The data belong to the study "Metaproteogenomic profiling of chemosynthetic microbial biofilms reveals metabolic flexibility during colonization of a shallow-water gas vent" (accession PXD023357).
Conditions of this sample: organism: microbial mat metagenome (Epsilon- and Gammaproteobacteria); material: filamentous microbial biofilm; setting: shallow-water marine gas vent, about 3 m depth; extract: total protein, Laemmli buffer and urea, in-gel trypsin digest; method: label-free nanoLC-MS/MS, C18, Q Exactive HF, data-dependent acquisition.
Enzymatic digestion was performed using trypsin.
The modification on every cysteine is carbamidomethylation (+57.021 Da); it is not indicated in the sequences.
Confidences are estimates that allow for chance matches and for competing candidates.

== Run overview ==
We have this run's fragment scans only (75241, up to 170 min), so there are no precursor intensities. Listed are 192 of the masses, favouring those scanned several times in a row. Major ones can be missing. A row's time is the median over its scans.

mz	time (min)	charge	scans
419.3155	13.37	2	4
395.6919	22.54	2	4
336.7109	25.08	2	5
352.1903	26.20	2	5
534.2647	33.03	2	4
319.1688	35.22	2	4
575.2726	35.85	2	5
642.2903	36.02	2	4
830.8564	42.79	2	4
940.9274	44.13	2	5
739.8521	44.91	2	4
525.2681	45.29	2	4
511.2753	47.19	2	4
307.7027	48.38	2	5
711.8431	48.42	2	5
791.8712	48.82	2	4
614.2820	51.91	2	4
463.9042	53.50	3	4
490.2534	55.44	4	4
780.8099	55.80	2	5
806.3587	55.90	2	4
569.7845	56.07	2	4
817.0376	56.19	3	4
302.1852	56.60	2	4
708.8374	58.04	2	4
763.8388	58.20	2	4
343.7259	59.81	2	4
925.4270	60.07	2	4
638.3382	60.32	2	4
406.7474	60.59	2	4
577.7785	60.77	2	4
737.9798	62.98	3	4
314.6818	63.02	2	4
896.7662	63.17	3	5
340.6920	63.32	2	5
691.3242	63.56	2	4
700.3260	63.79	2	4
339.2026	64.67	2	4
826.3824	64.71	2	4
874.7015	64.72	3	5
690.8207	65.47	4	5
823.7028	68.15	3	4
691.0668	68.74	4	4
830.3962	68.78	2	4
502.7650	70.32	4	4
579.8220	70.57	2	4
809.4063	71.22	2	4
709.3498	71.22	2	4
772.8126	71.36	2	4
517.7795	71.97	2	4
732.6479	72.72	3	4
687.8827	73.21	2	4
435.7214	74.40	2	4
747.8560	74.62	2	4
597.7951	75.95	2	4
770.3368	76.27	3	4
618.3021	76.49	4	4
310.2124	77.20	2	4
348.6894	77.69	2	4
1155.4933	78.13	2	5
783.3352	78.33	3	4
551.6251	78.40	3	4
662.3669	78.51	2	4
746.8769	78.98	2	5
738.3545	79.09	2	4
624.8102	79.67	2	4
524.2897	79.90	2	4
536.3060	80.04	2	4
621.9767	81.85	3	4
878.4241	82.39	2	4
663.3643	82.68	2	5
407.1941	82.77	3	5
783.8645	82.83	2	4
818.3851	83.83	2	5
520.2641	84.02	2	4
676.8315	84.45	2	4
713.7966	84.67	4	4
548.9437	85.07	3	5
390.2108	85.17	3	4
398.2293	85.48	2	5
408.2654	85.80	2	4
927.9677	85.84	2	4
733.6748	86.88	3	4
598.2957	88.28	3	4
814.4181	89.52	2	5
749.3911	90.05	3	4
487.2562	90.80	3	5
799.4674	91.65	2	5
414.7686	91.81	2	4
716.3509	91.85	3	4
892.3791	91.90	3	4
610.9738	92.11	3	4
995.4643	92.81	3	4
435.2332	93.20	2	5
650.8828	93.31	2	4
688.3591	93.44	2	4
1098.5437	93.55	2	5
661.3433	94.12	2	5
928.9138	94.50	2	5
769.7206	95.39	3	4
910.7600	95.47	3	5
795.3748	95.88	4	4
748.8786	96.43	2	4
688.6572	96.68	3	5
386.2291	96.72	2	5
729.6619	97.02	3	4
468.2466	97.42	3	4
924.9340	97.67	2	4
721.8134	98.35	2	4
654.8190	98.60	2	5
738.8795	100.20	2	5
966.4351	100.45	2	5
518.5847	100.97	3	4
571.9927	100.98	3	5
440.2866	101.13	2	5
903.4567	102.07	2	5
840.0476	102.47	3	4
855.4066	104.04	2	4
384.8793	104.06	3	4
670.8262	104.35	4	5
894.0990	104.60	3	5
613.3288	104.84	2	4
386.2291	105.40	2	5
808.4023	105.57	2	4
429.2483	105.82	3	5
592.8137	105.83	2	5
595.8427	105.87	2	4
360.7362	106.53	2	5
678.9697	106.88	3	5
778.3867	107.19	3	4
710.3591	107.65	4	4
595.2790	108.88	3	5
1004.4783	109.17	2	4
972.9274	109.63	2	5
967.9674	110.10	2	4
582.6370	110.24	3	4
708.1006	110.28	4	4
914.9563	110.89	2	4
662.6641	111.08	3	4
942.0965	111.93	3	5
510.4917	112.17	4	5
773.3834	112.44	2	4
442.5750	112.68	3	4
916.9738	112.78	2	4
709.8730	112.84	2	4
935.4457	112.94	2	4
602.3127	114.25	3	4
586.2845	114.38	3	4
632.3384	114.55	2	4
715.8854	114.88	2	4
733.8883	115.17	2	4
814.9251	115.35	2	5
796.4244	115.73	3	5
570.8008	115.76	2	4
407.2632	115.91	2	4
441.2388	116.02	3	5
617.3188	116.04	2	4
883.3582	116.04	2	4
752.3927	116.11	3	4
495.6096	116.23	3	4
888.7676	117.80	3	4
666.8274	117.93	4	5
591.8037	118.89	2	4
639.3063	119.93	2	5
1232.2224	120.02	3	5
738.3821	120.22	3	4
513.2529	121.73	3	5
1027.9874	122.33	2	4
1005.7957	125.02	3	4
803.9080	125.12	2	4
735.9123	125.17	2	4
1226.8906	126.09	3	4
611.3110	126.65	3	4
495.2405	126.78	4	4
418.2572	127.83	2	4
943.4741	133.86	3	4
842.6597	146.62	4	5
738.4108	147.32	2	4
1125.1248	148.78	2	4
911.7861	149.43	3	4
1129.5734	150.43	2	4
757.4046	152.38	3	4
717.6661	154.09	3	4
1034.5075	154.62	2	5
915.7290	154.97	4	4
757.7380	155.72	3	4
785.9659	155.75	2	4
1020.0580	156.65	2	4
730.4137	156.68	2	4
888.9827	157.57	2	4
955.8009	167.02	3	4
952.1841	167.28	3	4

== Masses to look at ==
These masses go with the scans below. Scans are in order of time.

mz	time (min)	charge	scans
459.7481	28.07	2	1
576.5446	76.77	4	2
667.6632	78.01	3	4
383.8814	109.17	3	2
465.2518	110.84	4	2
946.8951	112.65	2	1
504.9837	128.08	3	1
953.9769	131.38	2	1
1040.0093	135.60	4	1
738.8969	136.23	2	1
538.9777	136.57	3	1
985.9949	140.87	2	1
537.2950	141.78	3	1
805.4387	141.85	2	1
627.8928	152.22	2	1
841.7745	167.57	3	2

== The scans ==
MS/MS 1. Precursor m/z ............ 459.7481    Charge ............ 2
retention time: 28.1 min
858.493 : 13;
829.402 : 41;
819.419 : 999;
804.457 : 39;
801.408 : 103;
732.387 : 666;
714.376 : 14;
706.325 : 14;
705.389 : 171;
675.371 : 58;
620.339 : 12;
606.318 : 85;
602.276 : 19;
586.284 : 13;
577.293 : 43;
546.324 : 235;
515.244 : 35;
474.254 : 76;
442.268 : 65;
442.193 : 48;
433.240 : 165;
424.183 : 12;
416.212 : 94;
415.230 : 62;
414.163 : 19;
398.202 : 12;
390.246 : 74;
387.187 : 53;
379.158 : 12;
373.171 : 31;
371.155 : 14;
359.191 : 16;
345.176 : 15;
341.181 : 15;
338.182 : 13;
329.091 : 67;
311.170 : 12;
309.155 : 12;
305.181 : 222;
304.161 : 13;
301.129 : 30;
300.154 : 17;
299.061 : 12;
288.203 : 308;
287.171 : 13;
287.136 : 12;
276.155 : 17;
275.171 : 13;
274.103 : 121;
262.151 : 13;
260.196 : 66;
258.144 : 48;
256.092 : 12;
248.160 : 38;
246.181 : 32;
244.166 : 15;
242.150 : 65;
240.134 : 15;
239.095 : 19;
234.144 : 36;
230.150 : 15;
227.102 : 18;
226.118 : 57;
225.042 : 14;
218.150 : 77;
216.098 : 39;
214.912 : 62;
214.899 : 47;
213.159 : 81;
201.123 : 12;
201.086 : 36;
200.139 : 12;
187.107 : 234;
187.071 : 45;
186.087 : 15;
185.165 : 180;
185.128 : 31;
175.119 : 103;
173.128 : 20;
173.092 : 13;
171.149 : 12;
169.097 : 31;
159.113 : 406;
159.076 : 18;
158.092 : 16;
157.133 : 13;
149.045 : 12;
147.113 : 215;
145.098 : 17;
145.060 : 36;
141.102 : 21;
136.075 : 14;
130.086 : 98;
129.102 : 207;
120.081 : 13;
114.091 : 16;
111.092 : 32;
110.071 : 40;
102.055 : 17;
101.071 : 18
Identified fragments: none
Suggested sequence: unassigned

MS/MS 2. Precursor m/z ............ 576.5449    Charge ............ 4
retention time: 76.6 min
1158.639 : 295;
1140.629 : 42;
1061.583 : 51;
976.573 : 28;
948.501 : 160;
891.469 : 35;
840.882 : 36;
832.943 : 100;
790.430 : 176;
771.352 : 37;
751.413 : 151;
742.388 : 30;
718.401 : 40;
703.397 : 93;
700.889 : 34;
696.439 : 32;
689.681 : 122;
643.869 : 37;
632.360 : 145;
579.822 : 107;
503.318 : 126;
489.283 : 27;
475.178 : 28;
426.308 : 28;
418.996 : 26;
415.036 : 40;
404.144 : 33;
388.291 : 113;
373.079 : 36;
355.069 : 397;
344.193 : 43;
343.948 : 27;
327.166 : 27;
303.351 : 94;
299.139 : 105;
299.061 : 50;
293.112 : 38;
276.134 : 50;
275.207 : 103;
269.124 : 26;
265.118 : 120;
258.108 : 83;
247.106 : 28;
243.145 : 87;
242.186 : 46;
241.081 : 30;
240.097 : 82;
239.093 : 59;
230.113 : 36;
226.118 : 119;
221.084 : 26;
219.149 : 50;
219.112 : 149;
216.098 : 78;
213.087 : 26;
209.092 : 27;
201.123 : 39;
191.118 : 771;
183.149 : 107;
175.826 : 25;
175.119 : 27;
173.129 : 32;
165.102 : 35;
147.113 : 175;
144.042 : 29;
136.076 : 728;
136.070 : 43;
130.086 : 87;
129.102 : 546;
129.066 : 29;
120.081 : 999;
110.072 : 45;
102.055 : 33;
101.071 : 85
Identified fragments: 147.113 (y1 +K), 275.207 (y2 +K), 388.291 (y3 +L), 503.318 (y4 +D), 632.360 (y5 +E), 891.469 (y8 +SAT), 948.501 (y9 +G), 1061.583 (y10 +L), 1158.639 (y11 +P), 579.822 (y11 2+), 643.869 (y12 2+ +K), 700.889 (y13 2+ +N), 751.413 (y14 2+ +T), 832.943 (y15 2+ +Y), 219.112 (b2 +AF), 129.102 (y1-H2O), 130.086 (y1-NH3), 1140.629 (y11-H2O), 191.118 (a2), 216.098 (TN internal), 230.113 (QE-CO internal), 240.097 (QE-H2O internal), 242.186 (LK internal), 243.145 (NK internal), 247.106 (YT-H2O internal), 258.108 (QE internal), 265.118 (YT internal), 276.134 (FQ internal), 293.112 (EY internal), 344.193 (TNK internal), 101.071 (imm. Q), 102.055 (imm. E), 120.081 (imm. F), 136.076 (imm. Y)
Suggested sequence: AFQEYYTNKPLGSATEDLKK
Match confidence: high

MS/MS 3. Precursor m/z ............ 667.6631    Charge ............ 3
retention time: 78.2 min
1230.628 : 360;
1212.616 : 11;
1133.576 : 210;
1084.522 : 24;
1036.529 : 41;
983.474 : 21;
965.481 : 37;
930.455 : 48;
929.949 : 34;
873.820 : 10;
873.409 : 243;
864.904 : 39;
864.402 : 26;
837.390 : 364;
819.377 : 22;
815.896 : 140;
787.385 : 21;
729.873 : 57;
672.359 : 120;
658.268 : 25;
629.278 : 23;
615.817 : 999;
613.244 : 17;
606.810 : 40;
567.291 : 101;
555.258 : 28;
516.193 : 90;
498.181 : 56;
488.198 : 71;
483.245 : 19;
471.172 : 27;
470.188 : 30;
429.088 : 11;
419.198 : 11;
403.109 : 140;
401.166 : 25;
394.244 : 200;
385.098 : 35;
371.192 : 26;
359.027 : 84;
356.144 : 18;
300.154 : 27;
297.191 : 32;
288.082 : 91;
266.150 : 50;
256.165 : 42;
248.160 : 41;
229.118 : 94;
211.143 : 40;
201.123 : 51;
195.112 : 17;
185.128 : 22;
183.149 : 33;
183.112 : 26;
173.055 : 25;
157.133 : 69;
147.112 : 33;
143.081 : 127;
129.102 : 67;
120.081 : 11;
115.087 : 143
Identified fragments: none
Suggested sequence: no reliable match

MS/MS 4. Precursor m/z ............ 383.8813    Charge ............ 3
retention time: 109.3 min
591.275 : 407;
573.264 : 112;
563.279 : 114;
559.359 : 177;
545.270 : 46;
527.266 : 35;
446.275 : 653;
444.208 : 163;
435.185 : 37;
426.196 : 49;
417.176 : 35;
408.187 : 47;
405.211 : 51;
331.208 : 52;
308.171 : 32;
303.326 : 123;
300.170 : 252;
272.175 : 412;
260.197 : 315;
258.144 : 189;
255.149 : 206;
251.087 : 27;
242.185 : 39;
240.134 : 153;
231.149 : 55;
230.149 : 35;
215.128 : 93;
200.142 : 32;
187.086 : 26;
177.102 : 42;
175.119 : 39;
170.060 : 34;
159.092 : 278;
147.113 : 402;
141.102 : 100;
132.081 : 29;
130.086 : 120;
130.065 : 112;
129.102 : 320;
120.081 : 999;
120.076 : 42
Identified fragments: 147.113 (y1 +K), 260.197 (y2 +L), 446.275 (y3 +W), 559.359 (y4 +L), 258.144 (b2 +KE), 444.208 (b4 +EG), 591.275 (b5 +F), 129.102 (y1-H2O), 130.086 (y1-NH3), 242.185 (y2-H2O), 215.128 (y3-NH3 2+), 240.134 (b2-H2O), 426.196 (b4-H2O), 573.264 (b5-H2O), 230.149 (a2), 563.279 (a5), 272.175 (LW-CO internal), 300.170 (LW internal), 120.081 (imm. F), 159.092 (imm. W)
Suggested sequence: KEEGFLWLK
Match confidence: high

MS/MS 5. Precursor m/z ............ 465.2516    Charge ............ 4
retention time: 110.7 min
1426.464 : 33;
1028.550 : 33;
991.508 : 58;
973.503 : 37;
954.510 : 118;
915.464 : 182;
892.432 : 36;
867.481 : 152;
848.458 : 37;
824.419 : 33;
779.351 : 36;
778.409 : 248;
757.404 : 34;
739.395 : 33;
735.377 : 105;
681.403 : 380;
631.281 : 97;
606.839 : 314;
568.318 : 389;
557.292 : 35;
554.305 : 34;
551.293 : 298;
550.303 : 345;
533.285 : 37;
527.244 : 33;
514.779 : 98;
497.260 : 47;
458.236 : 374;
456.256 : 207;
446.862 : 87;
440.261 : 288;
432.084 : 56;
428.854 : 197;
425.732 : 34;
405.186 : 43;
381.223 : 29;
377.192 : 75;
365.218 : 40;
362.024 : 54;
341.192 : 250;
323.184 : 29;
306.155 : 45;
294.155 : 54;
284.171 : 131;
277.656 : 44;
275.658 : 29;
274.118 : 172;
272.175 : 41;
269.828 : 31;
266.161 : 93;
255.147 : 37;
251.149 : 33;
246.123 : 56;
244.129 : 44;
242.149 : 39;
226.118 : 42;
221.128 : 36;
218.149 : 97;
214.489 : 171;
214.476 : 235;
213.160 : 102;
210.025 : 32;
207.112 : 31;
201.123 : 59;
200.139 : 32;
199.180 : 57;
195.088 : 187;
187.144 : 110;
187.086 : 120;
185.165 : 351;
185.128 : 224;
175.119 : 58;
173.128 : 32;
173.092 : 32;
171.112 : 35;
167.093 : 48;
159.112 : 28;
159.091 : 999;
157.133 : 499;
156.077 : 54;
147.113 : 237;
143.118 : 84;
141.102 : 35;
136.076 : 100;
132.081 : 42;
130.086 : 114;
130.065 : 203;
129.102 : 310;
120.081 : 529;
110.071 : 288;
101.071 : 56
Identified fragments: none
Suggested sequence: no confident match

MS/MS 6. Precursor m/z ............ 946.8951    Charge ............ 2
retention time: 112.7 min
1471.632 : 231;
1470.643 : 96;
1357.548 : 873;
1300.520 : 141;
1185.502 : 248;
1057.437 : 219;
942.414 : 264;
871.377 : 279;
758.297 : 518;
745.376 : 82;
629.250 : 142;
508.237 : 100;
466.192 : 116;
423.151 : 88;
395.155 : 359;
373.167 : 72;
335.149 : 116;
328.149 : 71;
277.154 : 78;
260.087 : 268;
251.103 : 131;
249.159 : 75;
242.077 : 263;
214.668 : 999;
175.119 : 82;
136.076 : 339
Identified fragments: 175.119 (y1 +R), 335.149 (y2 +C), 629.250 (y4 +FM[Oxidation]), 758.297 (y5 +E), 871.377 (y6 +I), 942.414 (y7 +A), 1057.437 (y8 +D), 1185.502 (y9 +Q), 1300.520 (y10 +D), 1357.548 (y11 +G), 1470.643 (y12 +L), 260.087 (b3 +GSD), 423.151 (b4 +Y), 242.077 (b3-H2O), 395.155 (a4), 249.159 (YL-CO internal), 277.154 (YL internal), 136.076 (imm. Y)
Suggested sequence: GSDYLGDQDAIEFM[Oxidation]CR
Match confidence: high

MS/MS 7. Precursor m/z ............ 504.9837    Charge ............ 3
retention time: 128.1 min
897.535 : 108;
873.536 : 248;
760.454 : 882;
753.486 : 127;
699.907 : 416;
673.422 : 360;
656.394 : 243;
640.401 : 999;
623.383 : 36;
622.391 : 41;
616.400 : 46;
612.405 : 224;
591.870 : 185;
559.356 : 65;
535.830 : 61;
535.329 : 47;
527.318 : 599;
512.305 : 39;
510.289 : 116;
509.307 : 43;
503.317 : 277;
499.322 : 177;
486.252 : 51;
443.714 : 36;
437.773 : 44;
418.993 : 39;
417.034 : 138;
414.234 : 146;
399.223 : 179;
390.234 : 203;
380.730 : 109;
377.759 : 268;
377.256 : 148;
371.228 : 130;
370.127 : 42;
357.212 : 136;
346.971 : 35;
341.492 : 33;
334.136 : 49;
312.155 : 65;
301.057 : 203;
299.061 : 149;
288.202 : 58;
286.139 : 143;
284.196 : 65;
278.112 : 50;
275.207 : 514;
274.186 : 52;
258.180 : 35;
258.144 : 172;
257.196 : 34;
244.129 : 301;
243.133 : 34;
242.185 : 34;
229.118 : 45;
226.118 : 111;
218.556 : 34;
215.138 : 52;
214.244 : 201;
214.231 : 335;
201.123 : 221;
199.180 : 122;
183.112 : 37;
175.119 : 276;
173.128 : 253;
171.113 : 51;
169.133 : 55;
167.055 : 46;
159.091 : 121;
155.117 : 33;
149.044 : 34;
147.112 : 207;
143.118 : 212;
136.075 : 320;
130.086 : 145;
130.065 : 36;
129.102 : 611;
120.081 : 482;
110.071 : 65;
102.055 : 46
Identified fragments: 147.112 (y1 +K), 275.207 (y2 +K), 390.234 (y3 +D), 503.317 (y4 +L), 616.400 (y5 +I), 673.422 (y6 +G), 760.454 (y7 +S), 380.730 (y7 2+), 873.536 (y8 +L), 244.129 (b2 +KD), 414.234 (b4 +GI), 527.318 (b5 +L), 640.401 (b6 +I), 753.486 (b7 +L), 897.535 (b9 +SG), 129.102 (y1-H2O), 130.086 (y1-NH3), 257.196 (y2-H2O), 258.180 (y2-NH3), 656.394 (y6-NH3), 226.118 (b2-H2O), 509.307 (b5-H2O), 510.289 (b5-NH3), 622.391 (b6-H2O), 499.322 (a5), 612.405 (a6), 143.118 (GI-CO internal), 171.113 (GI internal), 173.128 (LS-CO internal), 183.112 (LS-H2O internal), 201.123 (LS internal), 229.118 (LD internal), 258.144 (LSG internal), 284.196 (GIL internal), 286.139 (DGI internal), 357.212 (LDK internal), 371.228 (ILSG internal), 399.223 (DGIL internal)
Suggested sequence: KDGILILSGILDKK
Match confidence: high

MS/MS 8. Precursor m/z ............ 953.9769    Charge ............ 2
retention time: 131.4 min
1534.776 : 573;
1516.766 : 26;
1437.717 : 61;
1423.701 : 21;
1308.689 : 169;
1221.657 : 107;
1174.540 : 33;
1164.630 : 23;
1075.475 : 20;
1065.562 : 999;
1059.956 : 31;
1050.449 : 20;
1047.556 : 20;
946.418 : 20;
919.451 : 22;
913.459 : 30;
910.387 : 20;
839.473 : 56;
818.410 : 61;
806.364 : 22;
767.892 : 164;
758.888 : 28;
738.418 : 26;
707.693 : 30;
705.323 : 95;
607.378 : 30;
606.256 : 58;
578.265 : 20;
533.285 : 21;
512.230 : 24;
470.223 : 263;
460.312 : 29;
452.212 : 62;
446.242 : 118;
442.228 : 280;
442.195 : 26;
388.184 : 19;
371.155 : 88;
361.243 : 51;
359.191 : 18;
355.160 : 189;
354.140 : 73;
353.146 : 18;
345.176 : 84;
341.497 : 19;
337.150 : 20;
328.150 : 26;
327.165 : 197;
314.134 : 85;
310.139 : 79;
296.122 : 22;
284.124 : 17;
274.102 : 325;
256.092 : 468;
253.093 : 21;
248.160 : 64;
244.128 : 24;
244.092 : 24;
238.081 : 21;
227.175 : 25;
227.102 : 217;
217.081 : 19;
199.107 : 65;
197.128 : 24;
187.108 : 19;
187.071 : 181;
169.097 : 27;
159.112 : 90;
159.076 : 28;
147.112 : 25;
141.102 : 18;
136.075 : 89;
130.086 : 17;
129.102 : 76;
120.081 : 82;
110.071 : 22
Identified fragments: 147.112 (y1 +K), 248.160 (y2 +T), 361.243 (y3 +L), 460.312 (y4 +V), 607.378 (y5 +F), 738.418 (y6 +M), 839.473 (y7 +T), 1065.562 (y9 +PE), 533.285 (y9 2+), 1164.630 (y10 +V), 1221.657 (y11 +G), 1308.689 (y12 +S), 1437.717 (y13 +E), 1534.776 (y14 +P), 767.892 (y14 2+), 187.071 (b2 +GE), 274.102 (b3 +S), 470.223 (b5 +VP), 129.102 (y1-H2O), 130.086 (y1-NH3), 1047.556 (y9-H2O), 1516.766 (y14-H2O), 758.888 (y14-H2O 2+), 256.092 (b3-H2O), 355.160 (b4-H2O), 452.212 (b5-H2O), 159.076 (a2), 442.228 (a5), 159.112 (SV-CO internal), 169.097 (SV-H2O internal), 187.108 (SV internal), 197.128 (VP internal), 199.107 (PE-CO internal), 217.081 (ES internal), 227.102 (PE internal), 244.128 (SGV internal), 296.122 (PES-H2O internal), 310.139 (PET-H2O internal), 314.134 (PES internal), 328.150 (PET internal), 371.155 (PESG internal), 606.256 (PETMF internal), 705.323 (PETMFV internal), 120.081 (imm. F)
Suggested sequence: GESVPESGVPETMFVLTK
Match confidence: high

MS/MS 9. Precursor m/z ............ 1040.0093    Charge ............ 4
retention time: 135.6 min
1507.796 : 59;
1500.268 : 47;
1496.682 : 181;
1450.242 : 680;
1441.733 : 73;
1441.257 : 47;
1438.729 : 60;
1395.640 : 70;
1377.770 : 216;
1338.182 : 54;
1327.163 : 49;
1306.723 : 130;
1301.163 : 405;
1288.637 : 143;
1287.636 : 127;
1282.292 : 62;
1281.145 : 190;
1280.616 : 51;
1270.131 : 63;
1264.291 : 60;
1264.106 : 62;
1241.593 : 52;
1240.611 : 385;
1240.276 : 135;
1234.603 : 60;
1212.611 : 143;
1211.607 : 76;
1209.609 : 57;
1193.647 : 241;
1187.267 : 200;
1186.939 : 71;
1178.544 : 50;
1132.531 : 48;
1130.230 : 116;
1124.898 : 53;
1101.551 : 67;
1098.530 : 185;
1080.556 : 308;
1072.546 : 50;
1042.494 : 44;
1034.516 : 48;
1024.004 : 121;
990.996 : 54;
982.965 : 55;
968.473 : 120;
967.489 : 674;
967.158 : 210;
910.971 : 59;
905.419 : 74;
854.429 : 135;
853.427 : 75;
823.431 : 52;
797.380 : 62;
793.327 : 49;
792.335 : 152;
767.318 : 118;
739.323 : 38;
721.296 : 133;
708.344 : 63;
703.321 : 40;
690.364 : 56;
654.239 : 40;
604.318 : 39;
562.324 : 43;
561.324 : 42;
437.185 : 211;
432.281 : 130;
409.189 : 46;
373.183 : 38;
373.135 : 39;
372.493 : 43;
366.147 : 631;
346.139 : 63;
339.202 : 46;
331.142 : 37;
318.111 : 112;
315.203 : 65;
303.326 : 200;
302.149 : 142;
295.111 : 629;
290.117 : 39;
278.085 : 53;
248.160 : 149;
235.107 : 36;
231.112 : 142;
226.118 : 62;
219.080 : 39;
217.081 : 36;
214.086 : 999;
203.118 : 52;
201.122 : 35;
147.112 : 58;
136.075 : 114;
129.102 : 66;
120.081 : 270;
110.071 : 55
Identified fragments: 147.112 (y1 +K), 248.160 (y2 +T), 432.281 (y4 +AL), 561.324 (y5 +E), 690.364 (y6 +E), 853.427 (y7 +Y), 1080.556 (y9 +LN), 1193.647 (y10 +L), 1306.723 (y11 +L), 1377.770 (y12 +A), 1130.230 (y30 3+), 1186.939 (y32 3+ +GL), 1240.276 (y33 3+ +C), 366.147 (b3 +FMS), 437.185 (b4 +A), 654.239 (b6 +CG), 767.318 (b7 +L), 129.102 (y1-H2O), 1287.636 (y22-NH3 2+), 409.189 (a4), 739.323 (a7), 290.117 (MSA internal), 331.142 (CGL internal), 339.202 (PQL internal), 110.071 (imm. H), 120.081 (imm. F), 136.075 (imm. Y), 562.324 (y5 isotope), 854.429 (y7 isotope), 1187.267 (y32 3+ isotope), 1240.611 (y33 3+ isotope)
Suggested sequence: FMSACGLSSDAVPQLH[Oxidation]QTTIYTSHEALLLNYEEALTK via the M+2 peak
Match confidence: very low
Runners-up: FMSACGLSSDAVPQLHQTTIYTSH[Oxidation]EALLLNYEEALTK via the M+2 peak (very low); FM[Oxidation]SACGLSSDAVPQLHQTTIYTSHEALLLNYEEALTK via the M+2 peak (very low); FMSACGLSSDAVP[Oxidation]QLHQTTIYTSHEALLLNYEEALTK via the M+2 peak (very low)

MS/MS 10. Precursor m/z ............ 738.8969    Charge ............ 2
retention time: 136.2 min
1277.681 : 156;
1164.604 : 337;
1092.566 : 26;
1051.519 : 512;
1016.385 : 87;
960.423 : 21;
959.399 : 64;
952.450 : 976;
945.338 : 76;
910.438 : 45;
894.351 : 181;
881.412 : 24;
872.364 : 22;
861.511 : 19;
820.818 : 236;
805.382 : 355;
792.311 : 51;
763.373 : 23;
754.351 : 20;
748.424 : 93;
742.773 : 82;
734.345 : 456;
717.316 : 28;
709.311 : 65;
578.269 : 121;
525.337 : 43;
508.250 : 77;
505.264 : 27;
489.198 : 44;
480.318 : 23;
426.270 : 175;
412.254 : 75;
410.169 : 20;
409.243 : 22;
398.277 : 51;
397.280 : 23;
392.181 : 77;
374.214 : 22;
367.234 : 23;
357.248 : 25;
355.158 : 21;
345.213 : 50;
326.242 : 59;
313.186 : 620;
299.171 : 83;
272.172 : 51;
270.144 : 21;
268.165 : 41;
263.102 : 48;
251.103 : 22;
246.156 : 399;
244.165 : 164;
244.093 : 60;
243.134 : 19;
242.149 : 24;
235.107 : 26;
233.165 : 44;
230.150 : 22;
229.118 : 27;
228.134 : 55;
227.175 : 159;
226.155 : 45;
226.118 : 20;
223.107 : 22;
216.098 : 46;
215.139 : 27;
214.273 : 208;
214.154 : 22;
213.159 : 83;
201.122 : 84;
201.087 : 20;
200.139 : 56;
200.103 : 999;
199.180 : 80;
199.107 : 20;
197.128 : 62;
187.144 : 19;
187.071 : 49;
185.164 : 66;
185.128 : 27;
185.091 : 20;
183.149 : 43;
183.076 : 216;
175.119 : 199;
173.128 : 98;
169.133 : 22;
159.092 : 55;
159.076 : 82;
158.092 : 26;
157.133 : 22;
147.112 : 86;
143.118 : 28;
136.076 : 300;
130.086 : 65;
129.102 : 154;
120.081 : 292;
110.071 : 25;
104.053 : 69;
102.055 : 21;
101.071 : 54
Identified fragments: 175.119 (y1 +R), 246.156 (y2 +A), 508.250 (y4 +FD), 734.345 (y6 +PE), 805.382 (y7 +A), 952.450 (y8 +F), 1051.519 (y9 +V), 1164.604 (y10 +L), 1277.681 (y11 +I), 200.103 (b2 +AQ), 313.186 (b3 +I), 426.270 (b4 +L), 525.337 (b5 +V), 158.092 (y1-NH3), 717.316 (y6-NH3), 183.076 (b2-NH3), 409.243 (b4-NH3), 398.277 (a4), 159.076 (DA-CO internal), 185.164 (LV-CO internal), 187.071 (DA internal), 199.180 (IL-CO internal), 213.159 (LV internal), 214.154 (QI-CO internal), 227.175 (IL internal), 235.107 (FD-CO internal), 242.149 (QI internal), 263.102 (FD internal), 326.242 (ILV internal), 489.198 (PEFD internal), 101.071 (imm. Q), 102.055 (imm. E), 120.081 (imm. F)
Suggested sequence: AQILVFAPEFDAR
Match confidence: high

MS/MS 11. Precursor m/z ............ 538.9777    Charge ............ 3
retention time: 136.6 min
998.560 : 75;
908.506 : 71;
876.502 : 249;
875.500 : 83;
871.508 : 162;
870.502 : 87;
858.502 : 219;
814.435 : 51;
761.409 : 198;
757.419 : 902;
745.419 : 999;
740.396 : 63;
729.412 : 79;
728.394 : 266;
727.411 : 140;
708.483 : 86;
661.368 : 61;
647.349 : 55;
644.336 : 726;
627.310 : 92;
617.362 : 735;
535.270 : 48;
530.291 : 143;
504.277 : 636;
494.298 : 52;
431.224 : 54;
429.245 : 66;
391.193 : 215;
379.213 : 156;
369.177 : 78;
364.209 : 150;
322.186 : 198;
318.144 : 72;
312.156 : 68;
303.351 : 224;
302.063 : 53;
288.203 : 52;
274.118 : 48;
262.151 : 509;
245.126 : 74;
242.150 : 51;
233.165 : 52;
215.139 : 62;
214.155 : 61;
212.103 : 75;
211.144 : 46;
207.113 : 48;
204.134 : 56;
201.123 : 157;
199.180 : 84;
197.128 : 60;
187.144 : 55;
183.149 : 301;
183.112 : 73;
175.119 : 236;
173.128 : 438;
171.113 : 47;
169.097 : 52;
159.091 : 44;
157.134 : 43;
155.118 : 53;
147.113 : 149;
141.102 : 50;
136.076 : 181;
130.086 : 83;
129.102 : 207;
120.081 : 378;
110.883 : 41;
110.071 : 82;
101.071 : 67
Identified fragments: 175.119 (y1 +R), 262.151 (y2 +S), 391.193 (y3 +E), 504.277 (y4 +L), 617.362 (y5 +L), 745.419 (y6 +Q), 858.502 (y7 +L), 431.224 (b5), 530.291 (b6 +V), 644.336 (b7 +N), 757.419 (b8 +L), 379.213 (b8 2+), 870.502 (b9 +L), 998.560 (b10 +Q), 245.126 (y2-NH3), 727.411 (y6-H2O), 728.394 (y6-NH3), 364.209 (y6-H2O 2+), 169.097 (b2-NH3), 207.113 (b5-H2O 2+), 627.310 (b7-NH3), 740.396 (b8-NH3), 214.155 (LQ-CO internal), 242.150 (LQ internal), 101.071 (imm. Q)
Suggested sequence: KGSTGVNLLQLLESR
Match confidence: high

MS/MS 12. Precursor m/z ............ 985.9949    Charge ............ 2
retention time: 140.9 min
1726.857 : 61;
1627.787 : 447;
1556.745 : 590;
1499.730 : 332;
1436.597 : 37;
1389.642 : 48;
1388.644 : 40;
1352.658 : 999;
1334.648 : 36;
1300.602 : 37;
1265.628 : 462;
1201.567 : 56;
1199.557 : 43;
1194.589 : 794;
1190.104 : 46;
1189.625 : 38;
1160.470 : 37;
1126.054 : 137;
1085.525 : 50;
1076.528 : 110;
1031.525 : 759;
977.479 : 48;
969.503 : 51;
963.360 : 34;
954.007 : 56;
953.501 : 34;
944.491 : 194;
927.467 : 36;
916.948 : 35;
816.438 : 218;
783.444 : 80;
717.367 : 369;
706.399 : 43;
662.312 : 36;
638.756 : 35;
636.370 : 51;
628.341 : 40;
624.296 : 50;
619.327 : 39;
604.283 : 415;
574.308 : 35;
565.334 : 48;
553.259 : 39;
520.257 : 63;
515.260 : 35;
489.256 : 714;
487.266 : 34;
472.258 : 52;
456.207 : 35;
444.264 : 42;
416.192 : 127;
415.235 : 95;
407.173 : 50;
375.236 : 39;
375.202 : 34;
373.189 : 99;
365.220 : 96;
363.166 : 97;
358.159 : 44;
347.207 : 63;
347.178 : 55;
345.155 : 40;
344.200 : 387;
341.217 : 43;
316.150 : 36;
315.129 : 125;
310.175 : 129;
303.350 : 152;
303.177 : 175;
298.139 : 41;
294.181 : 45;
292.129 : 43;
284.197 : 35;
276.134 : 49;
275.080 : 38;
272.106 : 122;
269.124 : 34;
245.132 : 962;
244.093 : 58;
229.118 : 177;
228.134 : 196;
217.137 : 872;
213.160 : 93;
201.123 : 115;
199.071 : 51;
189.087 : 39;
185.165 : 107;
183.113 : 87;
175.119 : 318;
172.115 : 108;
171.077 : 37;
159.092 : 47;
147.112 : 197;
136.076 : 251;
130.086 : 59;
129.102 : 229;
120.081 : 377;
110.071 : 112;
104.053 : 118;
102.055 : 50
Identified fragments: none
Suggested sequence: unknown

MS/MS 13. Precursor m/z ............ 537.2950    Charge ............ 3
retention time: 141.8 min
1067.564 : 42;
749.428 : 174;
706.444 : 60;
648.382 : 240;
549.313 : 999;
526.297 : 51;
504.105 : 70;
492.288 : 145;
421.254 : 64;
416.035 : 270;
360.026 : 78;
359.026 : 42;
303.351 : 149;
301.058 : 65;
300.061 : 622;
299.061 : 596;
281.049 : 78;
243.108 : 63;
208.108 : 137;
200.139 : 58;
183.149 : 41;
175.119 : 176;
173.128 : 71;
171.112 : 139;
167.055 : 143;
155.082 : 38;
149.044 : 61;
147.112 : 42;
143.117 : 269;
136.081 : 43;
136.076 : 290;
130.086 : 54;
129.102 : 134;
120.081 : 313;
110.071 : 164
Identified fragments: 175.119 (y1 +R), 421.254 (y3 +FV), 492.288 (y4 +A), 549.313 (y5 +G), 648.382 (y6 +V), 749.428 (y7 +T), 171.112 (b2 +GL), 526.297 (b5 +QNI), 143.117 (a2), 243.108 (QN internal), 120.081 (imm. F), 136.076 (imm. Y)
Suggested sequence: GLQNIYTATVGAFVR
Match confidence: high

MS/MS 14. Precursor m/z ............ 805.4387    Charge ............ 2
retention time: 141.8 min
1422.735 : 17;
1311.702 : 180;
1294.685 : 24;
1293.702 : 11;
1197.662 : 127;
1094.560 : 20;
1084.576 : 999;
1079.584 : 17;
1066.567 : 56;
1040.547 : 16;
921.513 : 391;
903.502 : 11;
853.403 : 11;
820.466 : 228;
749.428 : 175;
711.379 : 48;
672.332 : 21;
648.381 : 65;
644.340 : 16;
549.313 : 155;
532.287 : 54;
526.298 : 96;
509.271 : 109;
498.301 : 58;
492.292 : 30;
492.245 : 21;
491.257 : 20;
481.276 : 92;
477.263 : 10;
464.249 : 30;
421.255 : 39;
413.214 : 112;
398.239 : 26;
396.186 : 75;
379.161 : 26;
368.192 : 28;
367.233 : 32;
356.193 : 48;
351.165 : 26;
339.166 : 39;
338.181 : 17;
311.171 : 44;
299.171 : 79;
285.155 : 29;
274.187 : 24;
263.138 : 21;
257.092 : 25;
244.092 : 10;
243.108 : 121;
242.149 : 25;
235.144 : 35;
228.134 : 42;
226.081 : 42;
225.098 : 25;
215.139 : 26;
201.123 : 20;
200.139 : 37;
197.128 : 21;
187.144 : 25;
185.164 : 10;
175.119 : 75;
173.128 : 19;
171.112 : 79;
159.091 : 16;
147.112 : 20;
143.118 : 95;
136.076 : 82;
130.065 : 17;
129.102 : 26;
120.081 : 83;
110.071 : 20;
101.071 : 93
The same neutral mass as scan 13, at another charge and at about the same time. Recurring here: scan 13's b2, b5, y1, y3, y4, y5, y6 and y7.
Identified fragments: 175.119 (y1 +R), 274.187 (y2 +V), 421.255 (y3 +F), 492.292 (y4 +A), 549.313 (y5 +G), 648.381 (y6 +V), 749.428 (y7 +T), 820.466 (y8 +A), 921.513 (y9 +T), 1084.576 (y10 +Y), 1197.662 (y11 +I), 1311.702 (y12 +N), 171.112 (b2 +GL), 299.171 (b3 +Q), 413.214 (b4 +N), 526.298 (b5 +I), 532.287 (y5-NH3), 903.502 (y9-H2O), 1066.567 (y10-H2O), 1293.702 (y12-H2O), 1294.685 (y12-NH3), 1422.735 (y13-NH3), 711.379 (y13-H2O 2+), 396.186 (b4-NH3), 509.271 (b5-NH3), 672.332 (b6-NH3), 143.118 (a2), 498.301 (a5), 173.128 (TV-CO internal), 200.139 (NI-CO internal), 201.123 (TV internal), 228.134 (NI internal), 242.149 (LQ internal), 243.108 (QN internal), 356.193 (LQN internal), 492.245 (NIYT internal), 101.071 (imm. Q), 120.081 (imm. F), 136.076 (imm. Y)
Suggested sequence: GLQNIYTATVGAFVR
Match confidence: high

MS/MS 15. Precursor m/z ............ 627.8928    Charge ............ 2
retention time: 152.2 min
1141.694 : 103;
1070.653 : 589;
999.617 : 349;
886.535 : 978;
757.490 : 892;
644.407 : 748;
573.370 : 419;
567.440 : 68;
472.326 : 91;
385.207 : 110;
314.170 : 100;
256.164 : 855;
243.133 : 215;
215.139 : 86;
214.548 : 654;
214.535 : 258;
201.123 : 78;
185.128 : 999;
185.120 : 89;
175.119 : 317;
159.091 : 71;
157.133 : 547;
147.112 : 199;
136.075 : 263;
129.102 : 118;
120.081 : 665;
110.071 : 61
Identified fragments: 175.119 (y1 +R), 472.326 (y4 +ALL), 573.370 (y5 +T), 644.407 (y6 +A), 757.490 (y7 +L), 886.535 (y8 +E), 999.617 (y9 +L), 1070.653 (y10 +A), 1141.694 (y11 +A), 185.128 (b2 +IA), 256.164 (b3 +A), 157.133 (a2), 215.139 (LE-CO internal), 243.133 (LE internal), 314.170 (ALE internal), 385.207 (AALE internal)
Suggested sequence: IAALELATALLR
Match confidence: high

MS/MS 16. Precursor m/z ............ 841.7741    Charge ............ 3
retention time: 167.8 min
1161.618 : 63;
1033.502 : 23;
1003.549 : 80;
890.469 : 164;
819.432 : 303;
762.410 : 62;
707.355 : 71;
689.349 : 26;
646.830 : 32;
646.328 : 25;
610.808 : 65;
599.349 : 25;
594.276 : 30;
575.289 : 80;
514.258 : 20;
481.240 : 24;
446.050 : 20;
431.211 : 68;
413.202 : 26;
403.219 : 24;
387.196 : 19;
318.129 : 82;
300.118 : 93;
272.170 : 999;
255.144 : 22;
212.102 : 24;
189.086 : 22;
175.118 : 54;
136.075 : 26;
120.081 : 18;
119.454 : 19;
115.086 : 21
Identified fragments: 175.118 (y1 +R), 272.170 (y2 +P), 387.196 (y3 +D), 599.349 (y5 +LV), 762.410 (y6 +Y), 819.432 (y7 +G), 890.469 (y8 +A), 1003.549 (y9 +L), 1161.618 (y11 +SA), 189.086 (b2 +TS), 318.129 (b3 +E), 431.211 (b4 +I), 594.276 (b5 +Y), 707.355 (b6 +L), 255.144 (y2-NH3), 300.118 (b3-H2O), 413.202 (b4-H2O), 689.349 (b6-H2O), 403.219 (a4), 136.075 (imm. Y)
Suggested sequence: TSEIYLANSAVAAASALAGYLVDPR
Match confidence: high

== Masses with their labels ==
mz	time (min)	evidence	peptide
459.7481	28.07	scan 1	not assigned
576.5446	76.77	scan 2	AFQEYYTNKPLGSATEDLKK
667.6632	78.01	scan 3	not assigned
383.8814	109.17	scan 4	KEEGFLWLK
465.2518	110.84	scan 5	not assigned
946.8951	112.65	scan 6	GSDYLGDQDAIEFM[Oxidation]CR
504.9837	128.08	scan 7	KDGILILSGILDKK
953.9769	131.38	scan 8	GESVPESGVPETMFVLTK
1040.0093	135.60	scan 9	FMSACGLSSDAVPQLH[Oxidation]QTTIYTSHEALLLNYEEALTK via the M+2 peak (site uncertain)
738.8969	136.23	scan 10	AQILVFAPEFDAR
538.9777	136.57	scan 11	KGSTGVNLLQLLESR
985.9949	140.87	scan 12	not assigned
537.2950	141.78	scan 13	GLQNIYTATVGAFVR
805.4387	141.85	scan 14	GLQNIYTATVGAFVR
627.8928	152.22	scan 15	IAALELATALLR
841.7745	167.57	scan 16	TSEIYLANSAVAAASALAGYLVDPR